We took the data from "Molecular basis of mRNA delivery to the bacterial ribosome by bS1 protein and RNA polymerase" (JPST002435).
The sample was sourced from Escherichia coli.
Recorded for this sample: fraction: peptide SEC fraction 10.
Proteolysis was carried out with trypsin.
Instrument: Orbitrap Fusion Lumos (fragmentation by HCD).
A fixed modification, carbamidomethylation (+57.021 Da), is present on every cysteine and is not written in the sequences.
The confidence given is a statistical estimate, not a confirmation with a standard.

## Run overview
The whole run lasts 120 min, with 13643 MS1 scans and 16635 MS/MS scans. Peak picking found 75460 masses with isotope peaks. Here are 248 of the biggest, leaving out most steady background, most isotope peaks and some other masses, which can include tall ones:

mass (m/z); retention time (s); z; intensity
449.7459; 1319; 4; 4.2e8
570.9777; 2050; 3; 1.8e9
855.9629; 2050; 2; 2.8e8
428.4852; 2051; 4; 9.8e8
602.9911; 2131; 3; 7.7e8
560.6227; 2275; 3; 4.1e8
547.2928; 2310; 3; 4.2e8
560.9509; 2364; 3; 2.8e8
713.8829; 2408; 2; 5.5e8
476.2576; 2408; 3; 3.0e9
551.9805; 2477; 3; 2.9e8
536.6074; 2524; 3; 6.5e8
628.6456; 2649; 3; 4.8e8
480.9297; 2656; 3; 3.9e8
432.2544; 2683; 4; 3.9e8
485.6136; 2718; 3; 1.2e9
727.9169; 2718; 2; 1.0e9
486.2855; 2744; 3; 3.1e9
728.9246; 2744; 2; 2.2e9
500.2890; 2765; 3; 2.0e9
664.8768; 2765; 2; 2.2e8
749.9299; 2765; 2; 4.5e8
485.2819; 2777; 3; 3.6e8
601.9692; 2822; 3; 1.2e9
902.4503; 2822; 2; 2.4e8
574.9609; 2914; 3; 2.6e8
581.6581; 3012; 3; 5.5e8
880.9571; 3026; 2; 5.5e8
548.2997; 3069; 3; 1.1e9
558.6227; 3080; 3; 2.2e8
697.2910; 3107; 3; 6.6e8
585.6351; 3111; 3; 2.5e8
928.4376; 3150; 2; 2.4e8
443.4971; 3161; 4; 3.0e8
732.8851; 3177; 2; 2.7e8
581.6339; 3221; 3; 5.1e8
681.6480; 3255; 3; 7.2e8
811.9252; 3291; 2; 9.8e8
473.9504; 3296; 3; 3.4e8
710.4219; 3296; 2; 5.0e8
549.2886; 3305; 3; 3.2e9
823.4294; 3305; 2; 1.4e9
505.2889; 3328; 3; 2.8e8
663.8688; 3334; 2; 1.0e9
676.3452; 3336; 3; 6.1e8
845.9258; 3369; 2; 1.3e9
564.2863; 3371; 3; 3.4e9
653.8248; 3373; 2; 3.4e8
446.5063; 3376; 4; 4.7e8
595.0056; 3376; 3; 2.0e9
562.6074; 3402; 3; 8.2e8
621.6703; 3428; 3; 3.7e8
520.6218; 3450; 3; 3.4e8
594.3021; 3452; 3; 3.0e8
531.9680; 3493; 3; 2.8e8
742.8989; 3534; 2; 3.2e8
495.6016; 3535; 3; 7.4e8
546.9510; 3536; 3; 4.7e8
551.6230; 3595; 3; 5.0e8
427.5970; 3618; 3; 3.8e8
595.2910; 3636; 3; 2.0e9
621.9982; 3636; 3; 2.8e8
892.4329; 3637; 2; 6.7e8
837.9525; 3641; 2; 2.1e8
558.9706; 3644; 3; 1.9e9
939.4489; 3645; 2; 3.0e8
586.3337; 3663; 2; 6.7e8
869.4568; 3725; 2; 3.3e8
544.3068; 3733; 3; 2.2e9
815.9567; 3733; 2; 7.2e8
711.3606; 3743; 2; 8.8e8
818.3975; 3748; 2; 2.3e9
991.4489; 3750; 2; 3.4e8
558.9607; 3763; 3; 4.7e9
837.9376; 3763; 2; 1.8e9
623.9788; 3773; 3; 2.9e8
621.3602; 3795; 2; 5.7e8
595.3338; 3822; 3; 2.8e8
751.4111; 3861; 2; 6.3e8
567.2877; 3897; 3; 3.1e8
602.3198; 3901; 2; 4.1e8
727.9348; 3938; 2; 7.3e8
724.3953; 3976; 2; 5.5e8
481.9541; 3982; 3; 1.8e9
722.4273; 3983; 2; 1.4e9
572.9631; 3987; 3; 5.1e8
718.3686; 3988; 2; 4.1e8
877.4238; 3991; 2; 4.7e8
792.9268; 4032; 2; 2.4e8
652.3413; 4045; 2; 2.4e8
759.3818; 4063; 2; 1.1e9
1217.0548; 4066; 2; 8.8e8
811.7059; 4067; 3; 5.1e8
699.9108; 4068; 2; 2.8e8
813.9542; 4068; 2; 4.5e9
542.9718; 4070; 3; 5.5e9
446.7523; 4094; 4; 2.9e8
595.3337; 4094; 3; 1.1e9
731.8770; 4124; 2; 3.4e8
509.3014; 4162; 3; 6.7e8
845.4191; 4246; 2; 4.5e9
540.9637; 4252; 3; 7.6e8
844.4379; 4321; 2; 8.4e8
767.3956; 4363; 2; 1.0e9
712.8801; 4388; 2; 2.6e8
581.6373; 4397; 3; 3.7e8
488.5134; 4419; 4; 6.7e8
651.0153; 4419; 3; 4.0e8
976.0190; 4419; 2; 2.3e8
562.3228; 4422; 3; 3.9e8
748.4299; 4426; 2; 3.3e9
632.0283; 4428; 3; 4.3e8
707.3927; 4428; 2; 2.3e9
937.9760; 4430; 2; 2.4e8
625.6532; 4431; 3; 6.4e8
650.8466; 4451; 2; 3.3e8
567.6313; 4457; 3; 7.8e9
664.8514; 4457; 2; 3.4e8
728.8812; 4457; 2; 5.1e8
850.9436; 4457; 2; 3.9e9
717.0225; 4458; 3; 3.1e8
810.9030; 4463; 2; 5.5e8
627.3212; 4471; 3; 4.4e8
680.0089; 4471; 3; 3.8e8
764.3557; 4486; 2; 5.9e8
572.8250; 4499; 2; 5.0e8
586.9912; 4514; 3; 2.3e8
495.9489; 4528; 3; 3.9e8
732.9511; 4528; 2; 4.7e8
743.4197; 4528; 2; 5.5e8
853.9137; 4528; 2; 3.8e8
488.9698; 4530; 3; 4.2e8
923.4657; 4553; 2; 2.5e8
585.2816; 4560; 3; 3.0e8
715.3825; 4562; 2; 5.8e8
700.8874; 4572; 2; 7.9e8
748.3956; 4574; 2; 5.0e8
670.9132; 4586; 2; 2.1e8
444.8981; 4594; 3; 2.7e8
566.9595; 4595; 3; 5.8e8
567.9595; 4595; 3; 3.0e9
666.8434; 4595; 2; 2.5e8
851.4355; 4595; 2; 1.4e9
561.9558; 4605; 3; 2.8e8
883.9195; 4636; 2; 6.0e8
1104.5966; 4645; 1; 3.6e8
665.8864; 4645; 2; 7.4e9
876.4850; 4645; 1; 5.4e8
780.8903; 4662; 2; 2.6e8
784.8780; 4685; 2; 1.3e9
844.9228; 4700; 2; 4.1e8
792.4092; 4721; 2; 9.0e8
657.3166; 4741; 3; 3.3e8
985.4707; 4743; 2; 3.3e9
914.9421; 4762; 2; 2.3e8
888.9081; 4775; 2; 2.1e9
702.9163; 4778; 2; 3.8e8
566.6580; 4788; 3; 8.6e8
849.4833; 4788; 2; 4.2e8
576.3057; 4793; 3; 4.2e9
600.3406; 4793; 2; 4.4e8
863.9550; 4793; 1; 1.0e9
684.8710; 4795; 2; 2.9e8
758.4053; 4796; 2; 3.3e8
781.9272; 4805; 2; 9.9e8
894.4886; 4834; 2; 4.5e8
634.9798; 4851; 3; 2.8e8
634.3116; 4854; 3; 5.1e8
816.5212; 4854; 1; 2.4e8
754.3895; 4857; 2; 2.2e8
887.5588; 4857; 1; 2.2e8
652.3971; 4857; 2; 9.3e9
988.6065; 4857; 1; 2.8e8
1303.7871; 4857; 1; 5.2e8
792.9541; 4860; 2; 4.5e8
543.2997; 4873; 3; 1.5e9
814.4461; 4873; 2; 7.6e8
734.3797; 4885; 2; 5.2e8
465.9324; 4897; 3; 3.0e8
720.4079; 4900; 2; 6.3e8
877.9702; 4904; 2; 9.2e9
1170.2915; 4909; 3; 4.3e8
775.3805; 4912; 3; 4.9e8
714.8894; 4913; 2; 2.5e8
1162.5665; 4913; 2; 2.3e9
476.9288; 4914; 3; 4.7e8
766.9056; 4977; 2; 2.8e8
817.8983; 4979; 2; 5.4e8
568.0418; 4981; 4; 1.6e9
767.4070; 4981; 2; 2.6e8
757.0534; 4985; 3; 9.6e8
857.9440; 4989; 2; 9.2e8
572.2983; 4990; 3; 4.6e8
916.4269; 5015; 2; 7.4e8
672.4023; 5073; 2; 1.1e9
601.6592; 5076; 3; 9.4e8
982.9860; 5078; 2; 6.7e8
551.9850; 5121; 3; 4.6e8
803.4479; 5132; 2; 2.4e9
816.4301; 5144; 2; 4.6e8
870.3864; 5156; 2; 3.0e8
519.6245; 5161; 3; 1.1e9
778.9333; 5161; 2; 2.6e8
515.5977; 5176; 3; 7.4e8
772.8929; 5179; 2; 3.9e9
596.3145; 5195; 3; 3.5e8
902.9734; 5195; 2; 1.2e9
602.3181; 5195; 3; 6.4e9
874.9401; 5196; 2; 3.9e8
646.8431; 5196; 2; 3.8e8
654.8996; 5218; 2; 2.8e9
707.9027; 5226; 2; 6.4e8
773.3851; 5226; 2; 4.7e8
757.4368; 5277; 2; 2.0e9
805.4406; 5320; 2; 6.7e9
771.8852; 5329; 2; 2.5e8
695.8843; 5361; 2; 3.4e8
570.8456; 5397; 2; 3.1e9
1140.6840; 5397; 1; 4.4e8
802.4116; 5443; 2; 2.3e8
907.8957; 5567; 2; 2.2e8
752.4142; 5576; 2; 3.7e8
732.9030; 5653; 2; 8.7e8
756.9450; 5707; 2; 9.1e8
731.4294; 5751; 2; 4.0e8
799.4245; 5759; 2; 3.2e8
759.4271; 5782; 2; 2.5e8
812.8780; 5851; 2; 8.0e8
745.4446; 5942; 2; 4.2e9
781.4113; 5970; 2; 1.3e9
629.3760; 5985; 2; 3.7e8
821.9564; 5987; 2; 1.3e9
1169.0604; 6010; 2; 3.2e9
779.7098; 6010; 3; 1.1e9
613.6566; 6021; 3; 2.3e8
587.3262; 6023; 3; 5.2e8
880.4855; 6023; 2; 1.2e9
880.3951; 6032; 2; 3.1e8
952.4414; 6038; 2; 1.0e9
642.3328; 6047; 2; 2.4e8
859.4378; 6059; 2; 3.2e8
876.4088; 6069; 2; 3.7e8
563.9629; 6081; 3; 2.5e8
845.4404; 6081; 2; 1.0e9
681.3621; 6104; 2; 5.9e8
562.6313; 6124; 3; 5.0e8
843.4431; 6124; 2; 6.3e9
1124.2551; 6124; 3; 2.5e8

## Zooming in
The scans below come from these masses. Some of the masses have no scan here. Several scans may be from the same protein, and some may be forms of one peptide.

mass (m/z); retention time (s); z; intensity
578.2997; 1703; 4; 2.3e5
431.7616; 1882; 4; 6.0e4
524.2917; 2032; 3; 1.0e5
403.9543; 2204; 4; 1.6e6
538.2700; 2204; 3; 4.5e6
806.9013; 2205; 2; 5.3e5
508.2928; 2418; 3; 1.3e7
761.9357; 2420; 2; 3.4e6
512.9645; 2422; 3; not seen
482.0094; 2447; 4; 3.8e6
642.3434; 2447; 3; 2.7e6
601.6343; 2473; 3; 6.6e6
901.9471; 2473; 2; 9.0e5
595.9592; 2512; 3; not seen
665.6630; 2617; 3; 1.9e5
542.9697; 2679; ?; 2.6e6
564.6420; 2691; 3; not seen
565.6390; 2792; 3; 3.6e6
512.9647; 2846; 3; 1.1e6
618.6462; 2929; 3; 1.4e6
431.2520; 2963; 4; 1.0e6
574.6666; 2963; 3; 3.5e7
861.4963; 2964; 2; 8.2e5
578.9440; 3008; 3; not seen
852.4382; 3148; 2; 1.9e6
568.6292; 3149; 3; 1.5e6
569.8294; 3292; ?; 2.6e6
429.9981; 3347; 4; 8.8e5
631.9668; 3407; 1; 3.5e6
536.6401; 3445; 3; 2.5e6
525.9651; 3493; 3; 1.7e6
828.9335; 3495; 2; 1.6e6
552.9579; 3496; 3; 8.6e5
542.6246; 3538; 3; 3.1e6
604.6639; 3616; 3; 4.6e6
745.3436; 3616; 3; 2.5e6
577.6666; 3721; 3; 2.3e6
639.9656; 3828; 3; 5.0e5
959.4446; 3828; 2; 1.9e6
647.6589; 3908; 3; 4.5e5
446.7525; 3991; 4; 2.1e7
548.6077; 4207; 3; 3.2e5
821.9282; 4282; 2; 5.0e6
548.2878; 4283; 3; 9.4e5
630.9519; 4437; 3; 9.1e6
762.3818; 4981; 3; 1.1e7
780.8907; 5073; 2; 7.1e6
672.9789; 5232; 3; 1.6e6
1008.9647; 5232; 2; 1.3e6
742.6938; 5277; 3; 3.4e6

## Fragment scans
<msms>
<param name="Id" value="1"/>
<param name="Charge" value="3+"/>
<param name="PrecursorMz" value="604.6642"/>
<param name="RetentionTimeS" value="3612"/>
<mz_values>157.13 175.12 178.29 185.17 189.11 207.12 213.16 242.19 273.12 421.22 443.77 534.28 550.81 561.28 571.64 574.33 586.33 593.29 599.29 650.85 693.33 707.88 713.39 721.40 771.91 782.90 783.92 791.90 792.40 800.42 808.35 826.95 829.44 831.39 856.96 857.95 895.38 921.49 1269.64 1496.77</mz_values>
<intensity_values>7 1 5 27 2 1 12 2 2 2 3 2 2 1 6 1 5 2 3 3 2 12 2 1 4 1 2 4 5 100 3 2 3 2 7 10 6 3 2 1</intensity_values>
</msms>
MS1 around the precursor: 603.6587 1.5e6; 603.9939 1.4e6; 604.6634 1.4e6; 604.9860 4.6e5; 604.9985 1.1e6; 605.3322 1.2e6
Identified fragments: 175.12 (y1), 185.17 (a2), 213.16 (b2), 242.19 (a3), 273.12 (internal-SNA), 443.77 (y8++), 550.81 (y10++), 571.64 (y16+++), 586.33 (y11++), 650.85 (y12++), 707.88 (y13++), 771.91 (y14++), 791.90 (y15-NH3++), 792.40 (y15-NH3++ 13C), 800.42 (y15++), 856.96 (y16++)
Rank 1: VIGQNEAVDAVSNAIRR (high)

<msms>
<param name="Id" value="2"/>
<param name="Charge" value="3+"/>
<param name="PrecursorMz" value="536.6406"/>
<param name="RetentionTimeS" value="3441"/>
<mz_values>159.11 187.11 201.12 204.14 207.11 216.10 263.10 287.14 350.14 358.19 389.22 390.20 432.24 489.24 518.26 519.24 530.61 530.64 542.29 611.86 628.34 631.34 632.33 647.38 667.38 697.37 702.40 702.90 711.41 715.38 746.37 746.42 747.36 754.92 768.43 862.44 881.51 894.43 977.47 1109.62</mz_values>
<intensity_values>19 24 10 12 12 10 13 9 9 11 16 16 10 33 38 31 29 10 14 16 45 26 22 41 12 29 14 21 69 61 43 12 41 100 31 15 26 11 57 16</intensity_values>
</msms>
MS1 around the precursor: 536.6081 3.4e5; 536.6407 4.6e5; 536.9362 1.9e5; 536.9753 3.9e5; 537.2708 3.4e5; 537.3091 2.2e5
Identified fragments: 159.11 (a2), 187.11 (b2), 287.14 (internal-SQA), 530.64 (precursor-H2O+++), 611.86 (y10++), 647.38 (y11++), 667.38 (y5), 702.40 (y12-H2O++), 702.90 (y12-NH3++), 711.41 (y12++), 746.42 (y13-NH3++), 754.92 (y13++), 768.43 (y6), 881.51 (y7), 1109.62 (y9)
Rank 1: VSQALDILTYTNK[Methyl]K (medium); or VSQALDILTYTNKK[Methyl] (very low)
These differ only in where the modification sits.

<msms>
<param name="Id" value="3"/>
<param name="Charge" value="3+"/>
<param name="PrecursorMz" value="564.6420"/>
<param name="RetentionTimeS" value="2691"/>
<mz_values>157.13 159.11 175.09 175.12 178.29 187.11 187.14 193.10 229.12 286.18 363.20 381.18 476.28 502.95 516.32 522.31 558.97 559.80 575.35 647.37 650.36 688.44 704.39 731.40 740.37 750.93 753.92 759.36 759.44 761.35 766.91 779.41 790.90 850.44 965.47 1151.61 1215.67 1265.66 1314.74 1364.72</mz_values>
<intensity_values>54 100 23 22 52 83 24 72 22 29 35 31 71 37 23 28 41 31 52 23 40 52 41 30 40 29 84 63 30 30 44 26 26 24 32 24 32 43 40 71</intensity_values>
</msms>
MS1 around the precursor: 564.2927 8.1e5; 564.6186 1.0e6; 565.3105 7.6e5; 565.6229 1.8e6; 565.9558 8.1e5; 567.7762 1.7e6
Identified fragments: 175.12 (y1), 522.31 (y4), 558.97 (precursor-NH3+++), 650.36 (y5), 779.41 (y6), 850.44 (y7), 965.47 (y8)
Rank 1: RKLESLDAEQSFIR (fairly high)

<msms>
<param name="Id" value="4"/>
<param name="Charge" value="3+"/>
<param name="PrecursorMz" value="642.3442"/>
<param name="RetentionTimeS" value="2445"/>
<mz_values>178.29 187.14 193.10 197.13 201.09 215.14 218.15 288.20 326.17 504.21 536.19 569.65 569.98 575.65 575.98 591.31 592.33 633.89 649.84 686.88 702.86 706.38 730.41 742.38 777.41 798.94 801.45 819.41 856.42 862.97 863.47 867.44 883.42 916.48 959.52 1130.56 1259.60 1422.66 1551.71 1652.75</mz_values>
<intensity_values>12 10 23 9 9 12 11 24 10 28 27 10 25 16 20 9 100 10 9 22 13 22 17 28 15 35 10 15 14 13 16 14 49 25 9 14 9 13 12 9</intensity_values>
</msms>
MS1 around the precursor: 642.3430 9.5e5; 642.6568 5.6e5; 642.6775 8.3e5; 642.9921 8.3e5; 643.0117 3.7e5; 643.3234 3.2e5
Identified fragments: 201.09 (b2), 288.20 (y2), 326.17 (internal-LDP), 575.65 (y15+++), 575.98 (y15+++ 13C), 592.33 (y10++), 649.84 (y11++), 706.38 (y12++), 742.38 (b7), 798.94 (y14++), 819.41 (b15++), 862.97 (y15++), 863.47 (y15++ 13C), 867.44 (b16-NH3++)
Rank 1: AEQGKLDPVIGRDEEIR (fairly high)

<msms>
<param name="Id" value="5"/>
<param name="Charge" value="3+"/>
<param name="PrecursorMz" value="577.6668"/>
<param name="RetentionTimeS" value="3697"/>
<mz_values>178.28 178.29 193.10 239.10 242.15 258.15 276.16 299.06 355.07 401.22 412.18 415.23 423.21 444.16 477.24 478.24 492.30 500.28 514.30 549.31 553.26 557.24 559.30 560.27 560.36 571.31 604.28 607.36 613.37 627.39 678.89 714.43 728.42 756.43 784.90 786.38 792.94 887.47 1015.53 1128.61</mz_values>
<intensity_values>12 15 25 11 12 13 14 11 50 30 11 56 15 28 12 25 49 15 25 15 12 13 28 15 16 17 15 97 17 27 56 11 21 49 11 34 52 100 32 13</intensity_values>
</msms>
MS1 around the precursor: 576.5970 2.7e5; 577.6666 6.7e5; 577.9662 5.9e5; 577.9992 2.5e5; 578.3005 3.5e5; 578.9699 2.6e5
Identified fragments: 258.15 (y2-H2O), 276.16 (y2), 607.36 (b10++), 678.89 (b11++), 728.42 (b12++), 792.94 (b13++)
Rank 1: RRPYSVILLDE[Methyl]VEK (very low)

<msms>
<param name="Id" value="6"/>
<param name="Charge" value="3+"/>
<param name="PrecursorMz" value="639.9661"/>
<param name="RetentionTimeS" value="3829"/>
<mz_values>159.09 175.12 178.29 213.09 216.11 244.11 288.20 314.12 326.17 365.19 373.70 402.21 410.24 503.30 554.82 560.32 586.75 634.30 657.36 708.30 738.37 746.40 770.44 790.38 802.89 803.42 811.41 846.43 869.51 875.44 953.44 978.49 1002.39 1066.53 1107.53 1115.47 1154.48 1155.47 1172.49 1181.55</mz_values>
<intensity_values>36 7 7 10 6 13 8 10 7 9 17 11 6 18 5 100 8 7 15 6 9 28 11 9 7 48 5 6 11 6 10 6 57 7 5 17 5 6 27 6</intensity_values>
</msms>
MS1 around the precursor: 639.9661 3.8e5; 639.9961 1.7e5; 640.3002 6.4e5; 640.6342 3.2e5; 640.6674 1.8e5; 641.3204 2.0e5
Identified fragments: 159.09 (imm W), 175.12 (y1), 216.11 (internal-GW-CO), 244.11 (internal-GW), 288.20 (y2), 314.12 (b3), 365.19 (y6-NH3++), 373.70 (y6++), 402.21 (y7++), 503.30 (y4), 560.32 (y5), 586.75 (b11++), 634.30 (precursor-NH3+++), 708.30 (b13++), 738.37 (y13++), 746.40 (y6), 802.89 (y14++), 803.42 (y7), 1002.39 (b9), 1115.47 (b10), 1154.48 (b11-H2O), 1155.47 (b11-NH3), 1172.49 (b11)
Rank 1: [Gln->pyro-Glu]-QAMEDNKSDIGWGSQIR (high)

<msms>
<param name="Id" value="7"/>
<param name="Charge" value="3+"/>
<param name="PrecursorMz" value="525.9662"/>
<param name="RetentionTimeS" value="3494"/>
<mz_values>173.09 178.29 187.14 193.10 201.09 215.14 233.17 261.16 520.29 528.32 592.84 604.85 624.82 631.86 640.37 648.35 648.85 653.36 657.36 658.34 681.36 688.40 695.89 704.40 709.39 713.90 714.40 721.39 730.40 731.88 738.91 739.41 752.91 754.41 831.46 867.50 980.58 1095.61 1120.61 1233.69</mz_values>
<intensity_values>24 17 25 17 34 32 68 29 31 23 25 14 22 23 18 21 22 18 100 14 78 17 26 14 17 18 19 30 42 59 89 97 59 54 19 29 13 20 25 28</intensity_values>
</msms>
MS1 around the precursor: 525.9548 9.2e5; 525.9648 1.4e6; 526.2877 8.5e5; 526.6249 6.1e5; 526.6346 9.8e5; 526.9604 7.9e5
Identified fragments: 520.29 (precursor-NH3+++), 604.85 (y10++), 640.37 (y11++), 653.36 (y5), 695.89 (y12-NH3++), 704.40 (y12++), 709.39 (b7), 730.40 (y13-NH3++), 738.91 (y13++), 739.41 (y13++ 13C), 754.41 (y6), 867.50 (y7), 980.58 (y8), 1095.61 (y9)
Rank 1: VS[Dehydrated]QALDILTYTNKK (fairly high)

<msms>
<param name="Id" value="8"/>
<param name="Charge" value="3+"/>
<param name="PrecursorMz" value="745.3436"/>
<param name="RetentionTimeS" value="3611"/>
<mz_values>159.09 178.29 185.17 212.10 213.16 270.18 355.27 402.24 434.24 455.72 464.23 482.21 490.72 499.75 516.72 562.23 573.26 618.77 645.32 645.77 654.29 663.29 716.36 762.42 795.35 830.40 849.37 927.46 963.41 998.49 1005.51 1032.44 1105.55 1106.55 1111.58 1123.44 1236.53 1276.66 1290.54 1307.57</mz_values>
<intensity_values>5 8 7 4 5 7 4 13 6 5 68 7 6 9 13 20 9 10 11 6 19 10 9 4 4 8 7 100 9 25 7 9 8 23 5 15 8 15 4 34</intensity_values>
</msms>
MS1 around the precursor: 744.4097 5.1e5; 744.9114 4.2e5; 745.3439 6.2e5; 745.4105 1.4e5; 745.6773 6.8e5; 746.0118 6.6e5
Identified fragments: 159.09 (imm W), 212.10 (internal-PN), 402.24 (y4), 455.72 (y10-NH3++), 464.23 (y10++), 482.21 (b7++), 499.75 (y11++), 562.23 (b8++), 618.77 (b9++), 645.32 (y7), 645.77 (b10-NH3++), 654.29 (b10++), 663.29 (b5), 716.36 (y8), 795.35 (b13++), 830.40 (y9), 849.37 (b6), 927.46 (y10), 963.41 (b7), 998.49 (y11), 1111.58 (y12), 1123.44 (b8), 1236.53 (b9), 1290.54 (b10-NH3), 1307.57 (b10)
Rank 1: NHTFYWNCLAPNAGGEPTGK (high)

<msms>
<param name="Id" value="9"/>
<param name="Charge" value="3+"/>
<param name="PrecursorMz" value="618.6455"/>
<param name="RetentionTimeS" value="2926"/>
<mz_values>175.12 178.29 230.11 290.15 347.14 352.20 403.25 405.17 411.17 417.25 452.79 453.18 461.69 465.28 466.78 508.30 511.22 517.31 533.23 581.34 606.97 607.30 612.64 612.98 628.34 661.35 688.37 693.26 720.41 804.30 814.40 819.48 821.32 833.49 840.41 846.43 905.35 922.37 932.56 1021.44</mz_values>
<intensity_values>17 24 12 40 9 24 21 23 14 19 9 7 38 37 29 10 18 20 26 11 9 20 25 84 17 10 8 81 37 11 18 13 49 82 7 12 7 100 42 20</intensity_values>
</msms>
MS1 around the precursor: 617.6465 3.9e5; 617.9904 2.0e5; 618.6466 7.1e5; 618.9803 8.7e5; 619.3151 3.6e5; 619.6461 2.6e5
Identified fragments: 175.12 (y1), 230.11 (internal-TQ), 290.15 (y2), 347.14 (y5++), 352.20 (b3), 405.17 (y3), 411.17 (y6++), 417.25 (b8++), 453.18 (y7-NH3++), 461.69 (y7++), 465.28 (b4), 466.78 (b9++), 508.30 (b10-H2O++), 511.22 (y8++), 517.31 (b10++), 533.23 (y4), 581.34 (b11++), 612.64 (precursor-H2O+++), 612.98 (precursor-NH3+++), 661.35 (b12++), 693.26 (y5), 720.41 (b7), 804.30 (y6-NH3), 821.32 (y6), 833.49 (b8), 840.41 (b15++), 905.35 (y7-NH3), 922.37 (y7), 932.56 (b9), 1021.44 (y8)
Rank 1: ITHIPTGIVTQCQN[Deamidated]DR (high)

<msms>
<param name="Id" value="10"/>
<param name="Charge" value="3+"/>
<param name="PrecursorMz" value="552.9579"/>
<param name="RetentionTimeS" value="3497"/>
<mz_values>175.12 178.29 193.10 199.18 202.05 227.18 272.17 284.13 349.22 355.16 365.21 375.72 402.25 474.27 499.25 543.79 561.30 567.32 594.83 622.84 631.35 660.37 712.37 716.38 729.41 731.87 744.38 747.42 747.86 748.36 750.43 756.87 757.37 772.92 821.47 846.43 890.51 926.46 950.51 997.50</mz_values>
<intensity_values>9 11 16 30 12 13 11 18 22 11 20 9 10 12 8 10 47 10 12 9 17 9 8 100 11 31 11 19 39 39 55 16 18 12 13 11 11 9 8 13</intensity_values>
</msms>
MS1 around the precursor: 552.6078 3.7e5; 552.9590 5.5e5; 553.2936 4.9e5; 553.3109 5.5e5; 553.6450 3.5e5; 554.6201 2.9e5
Identified fragments: 175.12 (y1), 474.27 (y4), 561.30 (y5), 660.37 (y6), 712.37 (b7), 846.43 (y8), 926.46 (b9), 997.50 (b10)
Rank 1: VIGQNEAVDAVSN[Deamidated]AIR (fairly high)

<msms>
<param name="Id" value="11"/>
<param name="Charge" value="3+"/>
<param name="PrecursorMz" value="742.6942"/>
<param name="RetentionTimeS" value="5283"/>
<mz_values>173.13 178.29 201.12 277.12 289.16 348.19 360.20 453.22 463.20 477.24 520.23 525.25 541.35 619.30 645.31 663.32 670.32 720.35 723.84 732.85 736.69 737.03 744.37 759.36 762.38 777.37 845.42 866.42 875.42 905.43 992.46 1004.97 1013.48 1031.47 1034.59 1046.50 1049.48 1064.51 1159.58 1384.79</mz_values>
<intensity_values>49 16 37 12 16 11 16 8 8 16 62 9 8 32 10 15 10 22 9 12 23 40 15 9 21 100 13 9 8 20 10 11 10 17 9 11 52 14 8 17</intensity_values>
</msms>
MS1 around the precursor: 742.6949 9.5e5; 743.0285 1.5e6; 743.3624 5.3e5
Identified fragments: 173.13 (a2), 201.12 (b2), 277.12 (internal-FE), 289.16 (y3), 348.19 (b3), 360.20 (y4), 453.22 (y9++), 463.20 (internal-FEW), 477.24 (b4), 520.23 (y5), 525.25 (y11++), 619.30 (y6), 645.31 (b5-H2O), 663.32 (b5), 720.35 (y7), 723.84 (y15-H2O++), 732.85 (y15++), 736.69 (precursor-H2O+++), 737.03 (precursor-NH3+++), 744.37 (b6-H2O), 759.36 (y8-H2O), 762.38 (b6), 777.37 (y8), 845.42 (b7-H2O), 866.42 (y17-H2O++), 875.42 (y17++), 905.43 (y9), 992.46 (y10), 1004.97 (y19-NH3++), 1013.48 (y19++), 1031.47 (y11-H2O), 1046.50 (b9-H2O), 1049.48 (y11), 1064.51 (b9), 1159.58 (b10-H2O)
Rank 1: TVFEWVTNSLGSQGTVCAGGR (high)

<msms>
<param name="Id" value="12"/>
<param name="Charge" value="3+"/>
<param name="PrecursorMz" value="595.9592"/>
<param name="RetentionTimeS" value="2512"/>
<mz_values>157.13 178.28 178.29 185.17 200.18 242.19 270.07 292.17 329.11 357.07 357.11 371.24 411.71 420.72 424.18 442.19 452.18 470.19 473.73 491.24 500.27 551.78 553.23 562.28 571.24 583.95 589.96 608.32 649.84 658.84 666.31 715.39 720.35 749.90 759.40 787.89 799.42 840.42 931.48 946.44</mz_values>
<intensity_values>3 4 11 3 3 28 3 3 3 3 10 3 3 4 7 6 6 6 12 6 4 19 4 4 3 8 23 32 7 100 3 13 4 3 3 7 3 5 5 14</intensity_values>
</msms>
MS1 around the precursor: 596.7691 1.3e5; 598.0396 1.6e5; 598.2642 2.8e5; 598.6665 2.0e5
Identified fragments: 270.07 (b3), 329.11 (a4), 357.11 (b4), 371.24 (internal-TLR), 411.71 (b8-H2O++), 420.72 (b8++), 442.19 (a5), 452.18 (b5-H2O), 470.19 (b5), 473.73 (y9++), 491.24 (y4), 551.78 (y10++), 553.23 (b6-H2O), 562.28 (y5), 571.24 (b6), 589.96 (precursor-H2O+++), 608.32 (y11++), 649.84 (y12-H2O++), 658.84 (y12++), 666.31 (b7-H2O), 715.39 (y13++), 720.35 (y7), 749.90 (y14-H2O++), 840.42 (b8), 946.44 (y9)
Rank 1: N[Ammonia-loss]GDSLTLRPEGTAGCVR (medium)

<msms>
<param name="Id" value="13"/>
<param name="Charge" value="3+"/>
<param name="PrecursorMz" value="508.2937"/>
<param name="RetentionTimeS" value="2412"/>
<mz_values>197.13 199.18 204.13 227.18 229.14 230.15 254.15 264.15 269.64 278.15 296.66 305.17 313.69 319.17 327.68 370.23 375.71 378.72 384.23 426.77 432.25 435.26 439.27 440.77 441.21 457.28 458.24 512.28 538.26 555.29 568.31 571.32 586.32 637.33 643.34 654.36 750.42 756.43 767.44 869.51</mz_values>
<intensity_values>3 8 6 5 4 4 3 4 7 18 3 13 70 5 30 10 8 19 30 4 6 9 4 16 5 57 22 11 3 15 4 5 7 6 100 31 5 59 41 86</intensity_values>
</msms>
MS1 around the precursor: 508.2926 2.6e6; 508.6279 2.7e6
Identified fragments: 197.13 (internal-PV), 199.18 (internal-LI-CO), 204.13 (y2), 227.18 (internal-LI), 229.14 (y5++), 230.15 (b2), 254.15 (internal-PGV), 269.64 (b5-NH3++), 278.15 (b5++), 319.17 (b6-NH3++), 327.68 (b6++), 375.71 (b7-NH3++), 378.72 (y8++), 384.23 (b7++), 432.25 (b8-NH3++), 435.26 (y9++), 440.77 (b8++), 441.21 (b4-NH3), 457.28 (y5), 458.24 (b4), 538.26 (b5-NH3), 555.29 (b5), 568.31 (y6-H2O), 586.32 (y6), 637.33 (b6-NH3), 643.34 (y7), 654.36 (b6), 750.42 (b7-NH3), 756.43 (y8), 767.44 (b7), 869.51 (y9)
Rank 1: TKNNPVLIGEPGVGK (high)

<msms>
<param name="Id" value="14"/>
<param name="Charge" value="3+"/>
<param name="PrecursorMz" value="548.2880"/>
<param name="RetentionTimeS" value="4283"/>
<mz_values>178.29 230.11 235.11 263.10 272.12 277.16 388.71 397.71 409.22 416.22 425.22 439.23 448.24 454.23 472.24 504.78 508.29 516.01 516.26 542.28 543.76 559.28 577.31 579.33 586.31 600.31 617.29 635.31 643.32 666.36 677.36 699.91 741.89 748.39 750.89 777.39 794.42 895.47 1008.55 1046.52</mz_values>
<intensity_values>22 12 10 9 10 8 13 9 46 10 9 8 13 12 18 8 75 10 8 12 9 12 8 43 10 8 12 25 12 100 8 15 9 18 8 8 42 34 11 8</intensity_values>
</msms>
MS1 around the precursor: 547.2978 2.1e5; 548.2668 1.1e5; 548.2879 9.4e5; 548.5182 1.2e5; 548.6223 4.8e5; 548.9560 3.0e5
Identified fragments: 230.11 (internal-TQ), 235.11 (internal-SF), 272.12 (b3), 277.16 (internal-LY), 388.71 (y7-H2O++), 397.71 (y7++), 409.22 (y3), 439.23 (y8-H2O++), 448.24 (y8++), 454.23 (b5-H2O), 472.24 (b5), 504.78 (y9++), 508.29 (y4), 542.28 (precursor-H2O+++), 577.31 (y10-H2O++), 579.33 (y5), 586.31 (y10++), 617.29 (b6-H2O), 635.31 (b6), 666.36 (y6), 677.36 (y12-H2O++), 741.89 (y13-H2O++), 748.39 (b7), 750.89 (y13++), 777.39 (y7-NH3), 794.42 (y7), 895.47 (y8), 1008.55 (y9), 1046.52 (b10-H2O)
Rank 1: AAESLYLTQSAVSFR (high)

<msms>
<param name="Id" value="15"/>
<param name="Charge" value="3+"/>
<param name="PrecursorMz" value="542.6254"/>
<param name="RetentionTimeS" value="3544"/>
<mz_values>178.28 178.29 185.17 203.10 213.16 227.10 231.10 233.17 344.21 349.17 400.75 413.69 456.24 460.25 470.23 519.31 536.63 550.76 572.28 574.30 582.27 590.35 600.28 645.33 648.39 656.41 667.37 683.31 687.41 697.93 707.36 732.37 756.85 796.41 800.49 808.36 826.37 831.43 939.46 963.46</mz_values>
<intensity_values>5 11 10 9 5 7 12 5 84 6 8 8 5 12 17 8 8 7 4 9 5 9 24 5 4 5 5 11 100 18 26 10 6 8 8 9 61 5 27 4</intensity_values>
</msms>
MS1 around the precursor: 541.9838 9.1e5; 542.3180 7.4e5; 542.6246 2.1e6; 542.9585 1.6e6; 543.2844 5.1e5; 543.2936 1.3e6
Identified fragments: 227.10 (internal-PE), 344.21 (y7++), 349.17 (b6++), 400.75 (y8++), 413.69 (b7++), 470.23 (b8++), 519.31 (y5), 536.63 (precursor-H2O+++), 572.28 (a5), 582.27 (b5-H2O), 590.35 (y6), 600.28 (b5), 687.41 (y7), 800.49 (y8), 808.36 (b7-H2O), 826.37 (b7), 939.46 (b8)
Rank 1: EHLGYPELPATIASK (fairly high)

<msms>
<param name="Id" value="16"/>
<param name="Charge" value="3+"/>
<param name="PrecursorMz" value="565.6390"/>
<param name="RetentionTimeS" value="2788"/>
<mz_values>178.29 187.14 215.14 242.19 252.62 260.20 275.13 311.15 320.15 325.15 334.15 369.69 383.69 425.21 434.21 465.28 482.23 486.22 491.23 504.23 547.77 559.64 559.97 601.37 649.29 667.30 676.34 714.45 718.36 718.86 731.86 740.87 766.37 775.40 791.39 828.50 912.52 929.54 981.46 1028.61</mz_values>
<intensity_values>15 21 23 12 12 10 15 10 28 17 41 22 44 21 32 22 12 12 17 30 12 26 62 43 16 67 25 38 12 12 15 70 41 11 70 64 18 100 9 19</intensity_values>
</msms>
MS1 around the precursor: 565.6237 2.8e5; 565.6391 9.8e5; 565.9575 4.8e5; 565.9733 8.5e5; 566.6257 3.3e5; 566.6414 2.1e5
Identified fragments: 187.14 (y3++), 242.19 (y2-H2O), 252.62 (b4++), 260.20 (y2), 275.13 (b2), 325.15 (b5-H2O++), 334.15 (b5++), 383.69 (b6++), 425.21 (b7-H2O++), 434.21 (b7++), 465.28 (y8++), 482.23 (b8-H2O++), 486.22 (b4-H2O), 491.23 (b8++), 504.23 (b4), 547.77 (b9++), 559.64 (precursor-H2O+++), 559.97 (precursor-NH3+++), 601.37 (y5), 649.29 (b5-H2O), 667.30 (b5), 714.45 (y6), 718.36 (b12++), 718.86 (b12++ 13C), 766.37 (b6), 828.50 (y7), 912.52 (y8-NH3), 929.54 (y8), 981.46 (b8), 1028.61 (y9)
Rank 1: HHQTYVTNLNNLIK (high)

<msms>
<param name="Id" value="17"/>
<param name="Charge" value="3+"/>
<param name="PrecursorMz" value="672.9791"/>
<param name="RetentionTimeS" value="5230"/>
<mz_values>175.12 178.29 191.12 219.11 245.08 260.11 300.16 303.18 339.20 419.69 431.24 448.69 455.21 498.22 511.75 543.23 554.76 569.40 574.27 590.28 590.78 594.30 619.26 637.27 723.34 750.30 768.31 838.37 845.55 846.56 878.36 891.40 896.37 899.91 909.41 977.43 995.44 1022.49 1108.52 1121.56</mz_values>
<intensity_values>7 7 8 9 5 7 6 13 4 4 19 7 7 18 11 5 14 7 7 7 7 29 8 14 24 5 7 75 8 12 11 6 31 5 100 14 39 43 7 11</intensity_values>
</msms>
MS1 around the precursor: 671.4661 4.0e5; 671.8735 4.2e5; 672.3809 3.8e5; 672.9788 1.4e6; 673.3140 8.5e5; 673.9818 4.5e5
Identified fragments: 175.12 (y1), 191.12 (a2), 219.11 (b2), 245.08 (internal-DE), 260.11 (internal-MQ), 300.16 (internal-LAD), 303.18 (y2), 419.69 (y6++), 431.24 (y3), 455.21 (y7++), 511.75 (y8++), 594.30 (y4), 619.26 (b6-H2O), 637.27 (b6), 723.34 (y5), 750.30 (b7-H2O), 768.31 (b7), 838.37 (y6), 878.36 (b8-H2O), 891.40 (y7-H2O), 896.37 (b8), 899.91 (y15++), 909.41 (y7), 977.43 (b9-H2O), 995.44 (b9), 1022.49 (y8), 1108.52 (b10), 1121.56 (y9)
Rank 1: FATEGMMQVLADEYQQR (high)

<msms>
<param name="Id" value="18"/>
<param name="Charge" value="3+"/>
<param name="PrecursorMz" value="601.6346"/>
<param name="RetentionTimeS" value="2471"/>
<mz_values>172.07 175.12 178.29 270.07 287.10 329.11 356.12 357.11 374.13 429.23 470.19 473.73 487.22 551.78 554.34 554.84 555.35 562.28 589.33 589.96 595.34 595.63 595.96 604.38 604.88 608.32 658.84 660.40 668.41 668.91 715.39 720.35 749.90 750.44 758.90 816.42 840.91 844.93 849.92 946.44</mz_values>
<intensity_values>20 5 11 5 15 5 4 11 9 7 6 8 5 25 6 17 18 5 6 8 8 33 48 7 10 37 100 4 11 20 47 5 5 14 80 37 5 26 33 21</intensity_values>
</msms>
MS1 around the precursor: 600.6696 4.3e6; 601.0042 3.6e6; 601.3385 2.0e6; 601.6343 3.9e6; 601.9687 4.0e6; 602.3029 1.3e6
Identified fragments: 172.07 (b2), 175.12 (y1), 270.07 (b3-NH3), 287.10 (b3), 356.12 (b4-H2O), 357.11 (b4-NH3), 374.13 (b4), 429.23 (b8++), 470.19 (b5-NH3), 473.73 (y9++), 487.22 (b5), 551.78 (y10++), 562.28 (y5), 595.63 (precursor-H2O+++), 595.96 (precursor-NH3+++), 608.32 (y11++), 658.84 (y12++), 715.39 (y13++), 720.35 (y7), 749.90 (y14-H2O++), 758.90 (y14++), 816.42 (y15++), 844.93 (y16++), 946.44 (y9)
Rank 1: NGDSLTLRPEGTAGCVR (high)

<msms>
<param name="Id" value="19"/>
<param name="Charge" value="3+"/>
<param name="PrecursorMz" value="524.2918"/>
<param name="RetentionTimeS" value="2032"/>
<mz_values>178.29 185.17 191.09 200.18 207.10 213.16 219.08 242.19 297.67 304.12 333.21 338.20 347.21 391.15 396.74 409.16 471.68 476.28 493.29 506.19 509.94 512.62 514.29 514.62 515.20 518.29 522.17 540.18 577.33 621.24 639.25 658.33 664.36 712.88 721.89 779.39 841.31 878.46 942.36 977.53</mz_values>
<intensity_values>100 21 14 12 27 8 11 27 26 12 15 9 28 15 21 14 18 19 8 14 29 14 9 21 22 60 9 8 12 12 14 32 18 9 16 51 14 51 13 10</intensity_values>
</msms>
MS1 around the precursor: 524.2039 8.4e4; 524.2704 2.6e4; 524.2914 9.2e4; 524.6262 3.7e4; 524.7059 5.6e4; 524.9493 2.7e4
Identified fragments: 297.67 (b6++), 304.12 (internal-DST), 338.20 (b7-H2O++), 347.21 (b7++), 396.74 (b8++), 476.28 (y4), 493.29 (b5), 518.29 (precursor-H2O+++), 577.33 (y5), 664.36 (y6), 712.88 (y14-H2O++), 721.89 (y14++), 779.39 (y7), 878.46 (y8), 977.53 (y9)
Rank 1: KGGLHTVVDSTTLSR (high)

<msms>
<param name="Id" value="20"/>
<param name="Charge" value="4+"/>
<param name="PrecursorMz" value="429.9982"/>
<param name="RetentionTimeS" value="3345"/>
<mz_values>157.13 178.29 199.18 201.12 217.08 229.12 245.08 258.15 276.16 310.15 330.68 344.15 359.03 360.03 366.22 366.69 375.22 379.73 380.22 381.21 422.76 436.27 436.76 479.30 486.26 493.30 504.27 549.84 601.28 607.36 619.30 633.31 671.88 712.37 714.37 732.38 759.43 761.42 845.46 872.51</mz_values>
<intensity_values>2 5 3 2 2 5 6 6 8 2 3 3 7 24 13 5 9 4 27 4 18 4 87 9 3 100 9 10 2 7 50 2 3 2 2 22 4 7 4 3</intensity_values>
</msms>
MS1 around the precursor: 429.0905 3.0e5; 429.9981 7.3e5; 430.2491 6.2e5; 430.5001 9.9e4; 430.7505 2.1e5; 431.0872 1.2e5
Identified fragments: 201.12 (internal-LD-CO), 217.08 (internal-DE-CO), 229.12 (internal-LD), 245.08 (internal-DE), 258.15 (y2-H2O), 276.16 (y2), 310.15 (y5++), 330.68 (b5++), 344.15 (internal-DEV), 366.69 (y6++), 375.22 (y3), 380.22 (b6++), 436.76 (b7++), 486.26 (y4-H2O), 493.30 (b8++), 504.27 (y4), 549.84 (b9++), 601.28 (y5-H2O), 607.36 (b10++), 619.30 (y5), 671.88 (b11++), 714.37 (y6-H2O), 732.38 (y6), 759.43 (b6), 845.46 (y7), 872.51 (b7)
Rank 1: RRPYSVILLDEVEK (high)

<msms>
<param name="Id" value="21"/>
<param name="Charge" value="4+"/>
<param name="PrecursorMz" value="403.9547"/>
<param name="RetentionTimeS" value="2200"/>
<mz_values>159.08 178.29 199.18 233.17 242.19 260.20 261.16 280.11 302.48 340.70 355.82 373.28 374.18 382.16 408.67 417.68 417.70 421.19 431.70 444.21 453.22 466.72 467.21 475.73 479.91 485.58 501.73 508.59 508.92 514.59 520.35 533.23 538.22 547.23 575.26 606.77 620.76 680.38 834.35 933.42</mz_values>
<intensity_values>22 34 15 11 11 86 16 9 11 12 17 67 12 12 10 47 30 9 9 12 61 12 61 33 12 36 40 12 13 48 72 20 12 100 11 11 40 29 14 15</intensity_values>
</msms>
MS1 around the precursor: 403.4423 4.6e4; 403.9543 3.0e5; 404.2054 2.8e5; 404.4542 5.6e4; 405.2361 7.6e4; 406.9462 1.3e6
Identified fragments: 159.08 (b2), 233.17 (internal-FL-CO), 242.19 (y2-H2O), 260.20 (y2), 261.16 (internal-FL), 340.70 (y5++), 373.28 (y3), 408.67 (b9-H2O++), 417.68 (b9++), 421.19 (internal-CFL), 467.21 (b10++), 485.58 (y13+++), 514.59 (y14+++), 520.35 (y4), 538.22 (b11-H2O++), 547.23 (b11++), 620.76 (b12++), 680.38 (y5), 834.35 (b9), 933.42 (b10)
Rank 1: ASGTEHHGGVCFLIK (high)

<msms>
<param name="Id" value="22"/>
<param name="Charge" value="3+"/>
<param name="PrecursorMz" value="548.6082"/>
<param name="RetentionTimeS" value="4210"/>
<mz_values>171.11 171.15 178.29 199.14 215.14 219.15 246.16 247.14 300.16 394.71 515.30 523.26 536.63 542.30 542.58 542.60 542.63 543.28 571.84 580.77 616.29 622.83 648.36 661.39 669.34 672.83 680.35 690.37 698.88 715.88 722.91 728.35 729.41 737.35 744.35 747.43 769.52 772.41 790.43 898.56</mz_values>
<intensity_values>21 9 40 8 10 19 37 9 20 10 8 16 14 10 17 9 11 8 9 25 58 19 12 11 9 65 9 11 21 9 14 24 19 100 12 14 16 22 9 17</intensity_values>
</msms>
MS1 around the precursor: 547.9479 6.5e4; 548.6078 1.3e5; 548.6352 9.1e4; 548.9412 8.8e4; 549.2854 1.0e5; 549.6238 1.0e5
Identified fragments: 171.11 (b2), 215.14 (internal-LT), 246.16 (y2), 300.16 (b3), 523.26 (y9++), 542.60 (precursor-H2O+++), 580.77 (y10++), 616.29 (y11++), 672.83 (y12++), 728.35 (y13-H2O++), 737.35 (y13++)
Rank 1: GIELAN[Deamidated]GFHELTDAR (fairly high)

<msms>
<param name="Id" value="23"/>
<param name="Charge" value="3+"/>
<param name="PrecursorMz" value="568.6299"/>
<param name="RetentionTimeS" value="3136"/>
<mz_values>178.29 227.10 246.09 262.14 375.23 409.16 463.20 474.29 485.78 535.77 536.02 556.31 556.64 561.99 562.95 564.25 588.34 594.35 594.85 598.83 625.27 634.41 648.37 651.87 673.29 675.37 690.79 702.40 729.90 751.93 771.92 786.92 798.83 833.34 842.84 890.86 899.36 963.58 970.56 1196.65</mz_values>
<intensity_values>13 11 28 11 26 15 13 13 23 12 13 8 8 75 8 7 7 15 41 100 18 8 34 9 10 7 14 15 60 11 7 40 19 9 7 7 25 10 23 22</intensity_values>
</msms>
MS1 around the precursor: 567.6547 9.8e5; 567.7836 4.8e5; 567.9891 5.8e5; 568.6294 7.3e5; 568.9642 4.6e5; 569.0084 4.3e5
Identified fragments: 227.10 (internal-PE), 246.09 (b2), 409.16 (b3), 485.78 (y9++), 562.95 (precursor-NH3+++), 598.83 (y11++), 648.37 (y12++), 729.90 (y13++), 786.92 (y14++), 970.56 (y9), 1196.65 (y11)
Rank 1: MNYVPEPEKIEAGVK (fairly high)
Apparently also in the isolation window: TREGNDFYHEMTDSNVIDK/4 at m/z 568.51, with 262.14 (y2), 375.23 (y3), 474.29 (y4), 588.34 (y5), 673.29 (b6), 675.37 (y6)

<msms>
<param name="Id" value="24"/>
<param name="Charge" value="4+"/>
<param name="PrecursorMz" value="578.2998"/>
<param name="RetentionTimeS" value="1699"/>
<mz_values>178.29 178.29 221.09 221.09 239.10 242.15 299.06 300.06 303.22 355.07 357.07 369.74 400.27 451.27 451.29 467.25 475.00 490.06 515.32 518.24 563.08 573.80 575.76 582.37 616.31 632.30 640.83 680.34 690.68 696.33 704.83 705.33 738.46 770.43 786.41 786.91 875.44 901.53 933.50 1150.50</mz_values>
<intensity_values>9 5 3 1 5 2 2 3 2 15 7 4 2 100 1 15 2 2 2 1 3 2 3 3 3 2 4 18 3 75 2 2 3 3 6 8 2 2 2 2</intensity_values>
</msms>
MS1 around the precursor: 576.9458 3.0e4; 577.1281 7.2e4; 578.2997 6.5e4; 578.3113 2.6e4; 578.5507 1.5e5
Identified fragments: no ion series assigned
Rank 1: unidentified

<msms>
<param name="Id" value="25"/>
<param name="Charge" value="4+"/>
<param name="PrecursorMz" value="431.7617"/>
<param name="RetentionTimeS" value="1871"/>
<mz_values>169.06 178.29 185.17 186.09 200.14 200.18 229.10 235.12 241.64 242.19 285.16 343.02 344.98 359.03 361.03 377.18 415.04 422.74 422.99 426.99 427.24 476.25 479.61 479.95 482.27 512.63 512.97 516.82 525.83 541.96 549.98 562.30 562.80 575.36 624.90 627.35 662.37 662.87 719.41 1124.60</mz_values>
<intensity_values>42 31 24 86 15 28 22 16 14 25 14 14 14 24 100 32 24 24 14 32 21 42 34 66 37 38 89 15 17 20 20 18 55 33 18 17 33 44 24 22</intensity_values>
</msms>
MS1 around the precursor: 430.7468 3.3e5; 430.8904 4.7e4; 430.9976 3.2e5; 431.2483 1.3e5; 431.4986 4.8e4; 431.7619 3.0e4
Identified fragments: 377.18 (y3), 476.25 (y4), 516.82 (b9-H2O++), 525.83 (b9++), 575.36 (b10++), 624.90 (b11++)
Rank 1: ILKRTSHITVVVSDR (fairly high)

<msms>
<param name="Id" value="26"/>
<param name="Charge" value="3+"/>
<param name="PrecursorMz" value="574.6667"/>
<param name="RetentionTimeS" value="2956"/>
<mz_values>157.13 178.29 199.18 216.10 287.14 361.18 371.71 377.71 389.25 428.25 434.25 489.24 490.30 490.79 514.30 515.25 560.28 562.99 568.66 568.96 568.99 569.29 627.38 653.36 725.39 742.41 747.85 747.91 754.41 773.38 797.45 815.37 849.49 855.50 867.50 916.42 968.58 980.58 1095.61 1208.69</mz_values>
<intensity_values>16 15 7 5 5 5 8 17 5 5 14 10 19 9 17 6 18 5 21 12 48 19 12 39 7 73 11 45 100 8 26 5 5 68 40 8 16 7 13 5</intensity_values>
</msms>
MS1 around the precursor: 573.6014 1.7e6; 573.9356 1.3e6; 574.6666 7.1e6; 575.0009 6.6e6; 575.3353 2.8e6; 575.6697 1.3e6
Against scan 7, the neutral mass is about 146.10 Da heavier. The peaks in common include scan 7's y5, y6, y7, y8 and y9. Moved by the same mass: that scan's b7 to 855.50 (b8 here).
Identified fragments: 216.10 (internal-SQ), 287.14 (internal-SQA), 371.71 (b7++), 377.71 (y6++), 389.25 (y3), 428.25 (b8++), 434.25 (y7++), 490.30 (y4), 490.79 (y8++), 514.30 (b5), 568.66 (precursor-H2O+++), 568.99 (precursor-NH3+++), 627.38 (b6), 653.36 (y5), 725.39 (b7-NH3), 742.41 (b7), 747.91 (y13++), 754.41 (y6), 797.45 (y14++), 849.49 (y7-H2O), 855.50 (b8), 867.50 (y7), 968.58 (b9), 980.58 (y8), 1095.61 (y9), 1208.69 (y10)
Rank 1: KVSQALDILTYTNKK (high)

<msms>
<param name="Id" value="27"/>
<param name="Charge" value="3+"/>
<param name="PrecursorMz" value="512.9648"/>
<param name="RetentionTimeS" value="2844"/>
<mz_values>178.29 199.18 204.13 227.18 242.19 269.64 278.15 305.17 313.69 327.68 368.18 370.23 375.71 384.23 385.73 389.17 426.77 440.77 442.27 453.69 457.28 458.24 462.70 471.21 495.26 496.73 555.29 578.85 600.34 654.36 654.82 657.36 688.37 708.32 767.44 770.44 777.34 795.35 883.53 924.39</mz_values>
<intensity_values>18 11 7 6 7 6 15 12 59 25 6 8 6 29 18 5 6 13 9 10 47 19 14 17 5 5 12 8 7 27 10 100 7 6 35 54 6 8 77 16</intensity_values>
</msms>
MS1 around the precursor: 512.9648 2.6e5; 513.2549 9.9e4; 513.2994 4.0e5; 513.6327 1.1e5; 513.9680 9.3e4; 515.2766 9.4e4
Compared with scan 13, the neutral mass is about 14.01 Da heavier. The peaks in common include that scan's b5++, b6, b6++, b7, b7++, b8++, y2 and y5. Shifted by that mass, divided by the ion's charge: that scan's y6 to 600.34, y7 to 657.36, y8 to 770.44, y8++ to 385.73, y9 to 883.53.
Identified fragments: 199.18 (internal-LI-CO), 204.13 (y2), 227.18 (internal-LI), 269.64 (b5-NH3++), 278.15 (b5++), 327.68 (b6++), 375.71 (b7-NH3++), 384.23 (b7++), 385.73 (y8++), 440.77 (b8++), 442.27 (y9++), 457.28 (y5), 458.24 (b4), 555.29 (b5), 600.34 (y6), 654.36 (b6), 657.36 (y7), 767.44 (b7), 770.44 (y8), 883.53 (y9)
Rank 1: TKNNPVLIGE[Methyl]PGVGK (fairly high)

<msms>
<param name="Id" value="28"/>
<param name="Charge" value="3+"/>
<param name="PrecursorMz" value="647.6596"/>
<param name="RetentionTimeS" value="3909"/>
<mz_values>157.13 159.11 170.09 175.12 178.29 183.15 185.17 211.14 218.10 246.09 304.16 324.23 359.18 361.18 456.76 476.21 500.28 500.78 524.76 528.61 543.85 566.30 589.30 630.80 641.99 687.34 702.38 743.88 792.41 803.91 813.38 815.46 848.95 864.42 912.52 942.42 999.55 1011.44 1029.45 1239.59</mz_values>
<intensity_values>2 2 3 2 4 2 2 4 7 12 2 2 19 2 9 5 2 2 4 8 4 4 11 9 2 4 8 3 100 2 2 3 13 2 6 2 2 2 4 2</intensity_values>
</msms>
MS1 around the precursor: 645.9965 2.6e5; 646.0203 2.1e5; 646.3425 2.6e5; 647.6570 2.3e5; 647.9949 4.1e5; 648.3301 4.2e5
Identified fragments: 175.12 (y1), 324.23 (internal-PLI), 361.18 (y3), 456.76 (y8++), 476.21 (y4), 500.28 (y9++), 500.78 (y9++ 13C), 589.30 (y5), 702.38 (y6), 813.38 (b7), 815.46 (y7), 912.52 (y8), 942.42 (b8), 999.55 (y9), 1011.44 (b9-H2O), 1029.45 (b9), 1239.59 (b11)
Rank 1: ELQQQDAESPLIIDEGR (high)

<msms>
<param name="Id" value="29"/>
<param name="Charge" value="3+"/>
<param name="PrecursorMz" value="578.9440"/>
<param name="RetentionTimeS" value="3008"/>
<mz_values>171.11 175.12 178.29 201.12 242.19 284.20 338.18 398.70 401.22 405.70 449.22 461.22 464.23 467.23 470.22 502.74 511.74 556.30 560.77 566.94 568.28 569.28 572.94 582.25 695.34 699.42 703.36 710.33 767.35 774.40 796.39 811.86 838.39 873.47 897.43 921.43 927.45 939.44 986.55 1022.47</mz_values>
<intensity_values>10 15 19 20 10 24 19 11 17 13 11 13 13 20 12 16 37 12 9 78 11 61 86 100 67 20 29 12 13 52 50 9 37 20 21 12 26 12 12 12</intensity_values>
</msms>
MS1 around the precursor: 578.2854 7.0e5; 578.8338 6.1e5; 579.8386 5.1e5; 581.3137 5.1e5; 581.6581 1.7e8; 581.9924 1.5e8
Identified fragments: 175.12 (y1), 338.18 (y2), 398.70 (y6++), 449.22 (y7++), 461.22 (b9-H2O++), 467.23 (y3), 470.22 (b9++), 511.74 (b10-H2O++), 568.28 (b11-H2O++), 572.94 (precursor-H2O+++), 582.25 (y4), 695.34 (y5), 710.33 (b6), 767.35 (b7), 796.39 (y6), 838.39 (b8), 897.43 (y7), 921.43 (b9-H2O), 939.44 (b9), 1022.47 (b10-H2O)
Rank 1: GE[Methyl]LHCVGATTLDEYR (medium)

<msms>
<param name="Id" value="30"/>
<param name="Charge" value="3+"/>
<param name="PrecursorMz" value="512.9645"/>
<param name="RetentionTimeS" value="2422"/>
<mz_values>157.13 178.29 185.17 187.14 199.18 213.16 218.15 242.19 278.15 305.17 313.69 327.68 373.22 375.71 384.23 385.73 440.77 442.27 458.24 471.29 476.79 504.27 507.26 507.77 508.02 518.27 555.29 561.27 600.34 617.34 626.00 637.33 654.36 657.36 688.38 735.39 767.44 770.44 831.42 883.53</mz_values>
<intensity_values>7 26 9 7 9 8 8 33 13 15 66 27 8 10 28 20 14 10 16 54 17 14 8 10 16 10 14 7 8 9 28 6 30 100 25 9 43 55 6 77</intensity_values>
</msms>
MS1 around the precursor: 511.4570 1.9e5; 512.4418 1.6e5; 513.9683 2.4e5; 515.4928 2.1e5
Identified fragments: no ion series assigned
Rank 1: unknown

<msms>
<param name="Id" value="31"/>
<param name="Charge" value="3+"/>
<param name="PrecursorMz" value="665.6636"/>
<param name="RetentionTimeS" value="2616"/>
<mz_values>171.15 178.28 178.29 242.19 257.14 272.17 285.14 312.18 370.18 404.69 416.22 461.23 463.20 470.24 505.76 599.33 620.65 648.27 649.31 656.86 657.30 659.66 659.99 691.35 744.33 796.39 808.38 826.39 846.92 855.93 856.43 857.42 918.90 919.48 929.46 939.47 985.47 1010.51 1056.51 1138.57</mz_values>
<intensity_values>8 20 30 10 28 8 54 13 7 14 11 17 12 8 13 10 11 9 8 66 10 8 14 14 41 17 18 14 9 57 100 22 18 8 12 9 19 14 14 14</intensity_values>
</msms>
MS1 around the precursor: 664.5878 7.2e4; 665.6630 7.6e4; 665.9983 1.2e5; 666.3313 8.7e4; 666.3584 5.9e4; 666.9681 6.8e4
Identified fragments: 257.14 (a2), 285.14 (b2), 312.18 (y2), 370.18 (b7++), 404.69 (b8-H2O++), 461.23 (b9-H2O++), 470.24 (b9++), 505.76 (b10++), 657.30 (y5), 659.66 (precursor-H2O+++), 659.99 (precursor-NH3+++), 744.33 (y6), 808.38 (b8-H2O), 826.39 (b8), 846.92 (y16-H2O++), 855.93 (y16++), 856.43 (y16++ 13C), 857.42 (y7), 929.46 (y17++), 939.47 (b9), 985.47 (y8), 1010.51 (b10), 1056.51 (y9), 1138.57 (b11)
Rank 1: HFPASQASLAQISTEDHR (high)

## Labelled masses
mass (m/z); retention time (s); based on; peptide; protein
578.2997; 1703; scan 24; not assigned; -
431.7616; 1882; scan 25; ILKRTSHITVVVSDR; rplV
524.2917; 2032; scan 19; KGGLHTVVDSTTLSR; hdfR
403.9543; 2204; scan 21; ASGTEHHGGVCFLIK; yfiF
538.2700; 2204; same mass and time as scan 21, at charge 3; ASGTEHHGGVCFLIK; yfiF
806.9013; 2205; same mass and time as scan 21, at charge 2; ASGTEHHGGVCFLIK; yfiF
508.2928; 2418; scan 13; TKNNPVLIGEPGVGK; clpB
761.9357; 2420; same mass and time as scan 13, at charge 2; TKNNPVLIGEPGVGK; clpB
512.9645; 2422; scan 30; not assigned; -
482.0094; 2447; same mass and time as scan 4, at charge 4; AEQGKLDPVIGRDEEIR; clpB
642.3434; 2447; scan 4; AEQGKLDPVIGRDEEIR; clpB
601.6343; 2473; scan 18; NGDSLTLRPEGTAGCVR; hisS
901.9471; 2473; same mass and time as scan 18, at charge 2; NGDSLTLRPEGTAGCVR; hisS
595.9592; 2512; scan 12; N[Ammonia-loss]GDSLTLRPEGTAGCVR (uncertain); hisS, if the peptide is right
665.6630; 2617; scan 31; HFPASQASLAQISTEDHR; epmA
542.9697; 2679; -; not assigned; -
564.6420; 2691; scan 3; RKLESLDAEQSFIR; baeR
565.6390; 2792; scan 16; HHQTYVTNLNNLIK; sodB
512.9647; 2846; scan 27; TKNNPVLIGE[Methyl]PGVGK; clpB
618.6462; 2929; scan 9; ITHIPTGIVTQCQN[Deamidated]DR; prfB
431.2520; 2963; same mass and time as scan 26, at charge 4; KVSQALDILTYTNKK; rplV
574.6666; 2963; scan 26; KVSQALDILTYTNKK; rplV
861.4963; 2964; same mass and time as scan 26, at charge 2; KVSQALDILTYTNKK; rplV
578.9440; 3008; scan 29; GE[Methyl]LHCVGATTLDEYR (uncertain); clpB, if the peptide is right
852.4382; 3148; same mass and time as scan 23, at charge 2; MNYVPEPEKIEAGVK; avtA
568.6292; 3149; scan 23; MNYVPEPEKIEAGVK; avtA
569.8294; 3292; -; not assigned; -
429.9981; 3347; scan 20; RRPYSVILLDEVEK; clpB
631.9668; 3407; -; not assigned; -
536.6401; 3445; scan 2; VSQALDILTYTNK[Methyl]K (site uncertain); rplV
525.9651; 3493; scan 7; VS[Dehydrated]QALDILTYTNKK; rplV
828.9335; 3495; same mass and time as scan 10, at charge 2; VIGQNEAVDAVSN[Deamidated]AIR; clpB
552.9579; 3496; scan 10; VIGQNEAVDAVSN[Deamidated]AIR; clpB
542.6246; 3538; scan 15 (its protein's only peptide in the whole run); EHLGYPELPATIASK; proB (rests on one peptide)
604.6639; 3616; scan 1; VIGQNEAVDAVSNAIRR; clpB
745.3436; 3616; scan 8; NHTFYWNCLAPNAGGEPTGK; sodB
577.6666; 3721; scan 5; RRPYSVILLDE[Methyl]VEK (only a guess); clpB, if the peptide is right
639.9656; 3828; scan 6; [Gln->pyro-Glu]-QAMEDNKSDIGWGSQIR; prfB
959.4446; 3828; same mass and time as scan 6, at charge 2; [Gln->pyro-Glu]-QAMEDNKSDIGWGSQIR; prfB
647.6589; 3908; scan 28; ELQQQDAESPLIIDEGR; baeR
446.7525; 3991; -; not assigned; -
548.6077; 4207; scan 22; GIELAN[Deamidated]GFHELTDAR; epmA
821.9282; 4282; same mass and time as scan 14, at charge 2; AAESLYLTQSAVSFR; hdfR
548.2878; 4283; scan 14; AAESLYLTQSAVSFR; hdfR
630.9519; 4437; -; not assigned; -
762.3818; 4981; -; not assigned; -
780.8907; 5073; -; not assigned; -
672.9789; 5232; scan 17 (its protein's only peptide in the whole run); FATEGMMQVLADEYQQR; yciK (rests on one peptide)
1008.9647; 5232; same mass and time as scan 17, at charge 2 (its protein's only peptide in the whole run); FATEGMMQVLADEYQQR; yciK (rests on one peptide)
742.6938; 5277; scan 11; TVFEWVTNSLGSQGTVCAGGR; hisS

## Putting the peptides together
- Scans 1, 4, 10, 13, 20 and 27: 5 peptides of Chaperone protein ClpB (clpB, P63285). These scans cover residues 172-188, 198-212, 570-586 and 668-681 of its 857 residues. Scans 5 and 29 may belong here too.
- Scans 2, 7, 25 and 26: 3 peptides of Large ribosomal subunit protein uL22 (rplV, P61177). These scans cover residues 28-42 and 96-110 of its 110 residues.
- Scans 3 and 28: 2 peptides of Transcriptional regulatory protein BaeR (baeR, P69228). These scans cover residues 133-149 and 210-223 of its 240 residues.
- Scans 6 and 9: 2 peptides of Peptide chain release factor 2 (prfB, P66024). These scans cover residues 263-278 and 308-324 of its 365 residues.
- Scans 8 and 16: 2 peptides of Superoxide dismutase [Fe] (sodB, P0AGD5). These scans cover residues 31-44 and 73-92 of its 193 residues.
- Scans 11 and 18: 2 peptides of Histidine--tRNA ligase (hisS, P60908). These scans cover residues 74-90 and 267-287 of its 424 residues. Scan 12 may belong here too.
- Scans 14 and 19: 2 peptides of HTH-type transcriptional regulator HdfR (hdfR, Q8XAW1). These scans cover residues 21-35 and 236-250 of its 279 residues.
- Scans 22 and 31: 2 peptides of Elongation factor P--(R)-beta-lysine ligase (epmA, P0A8N9). These scans cover residues 214-231 and 242-256 of its 325 residues.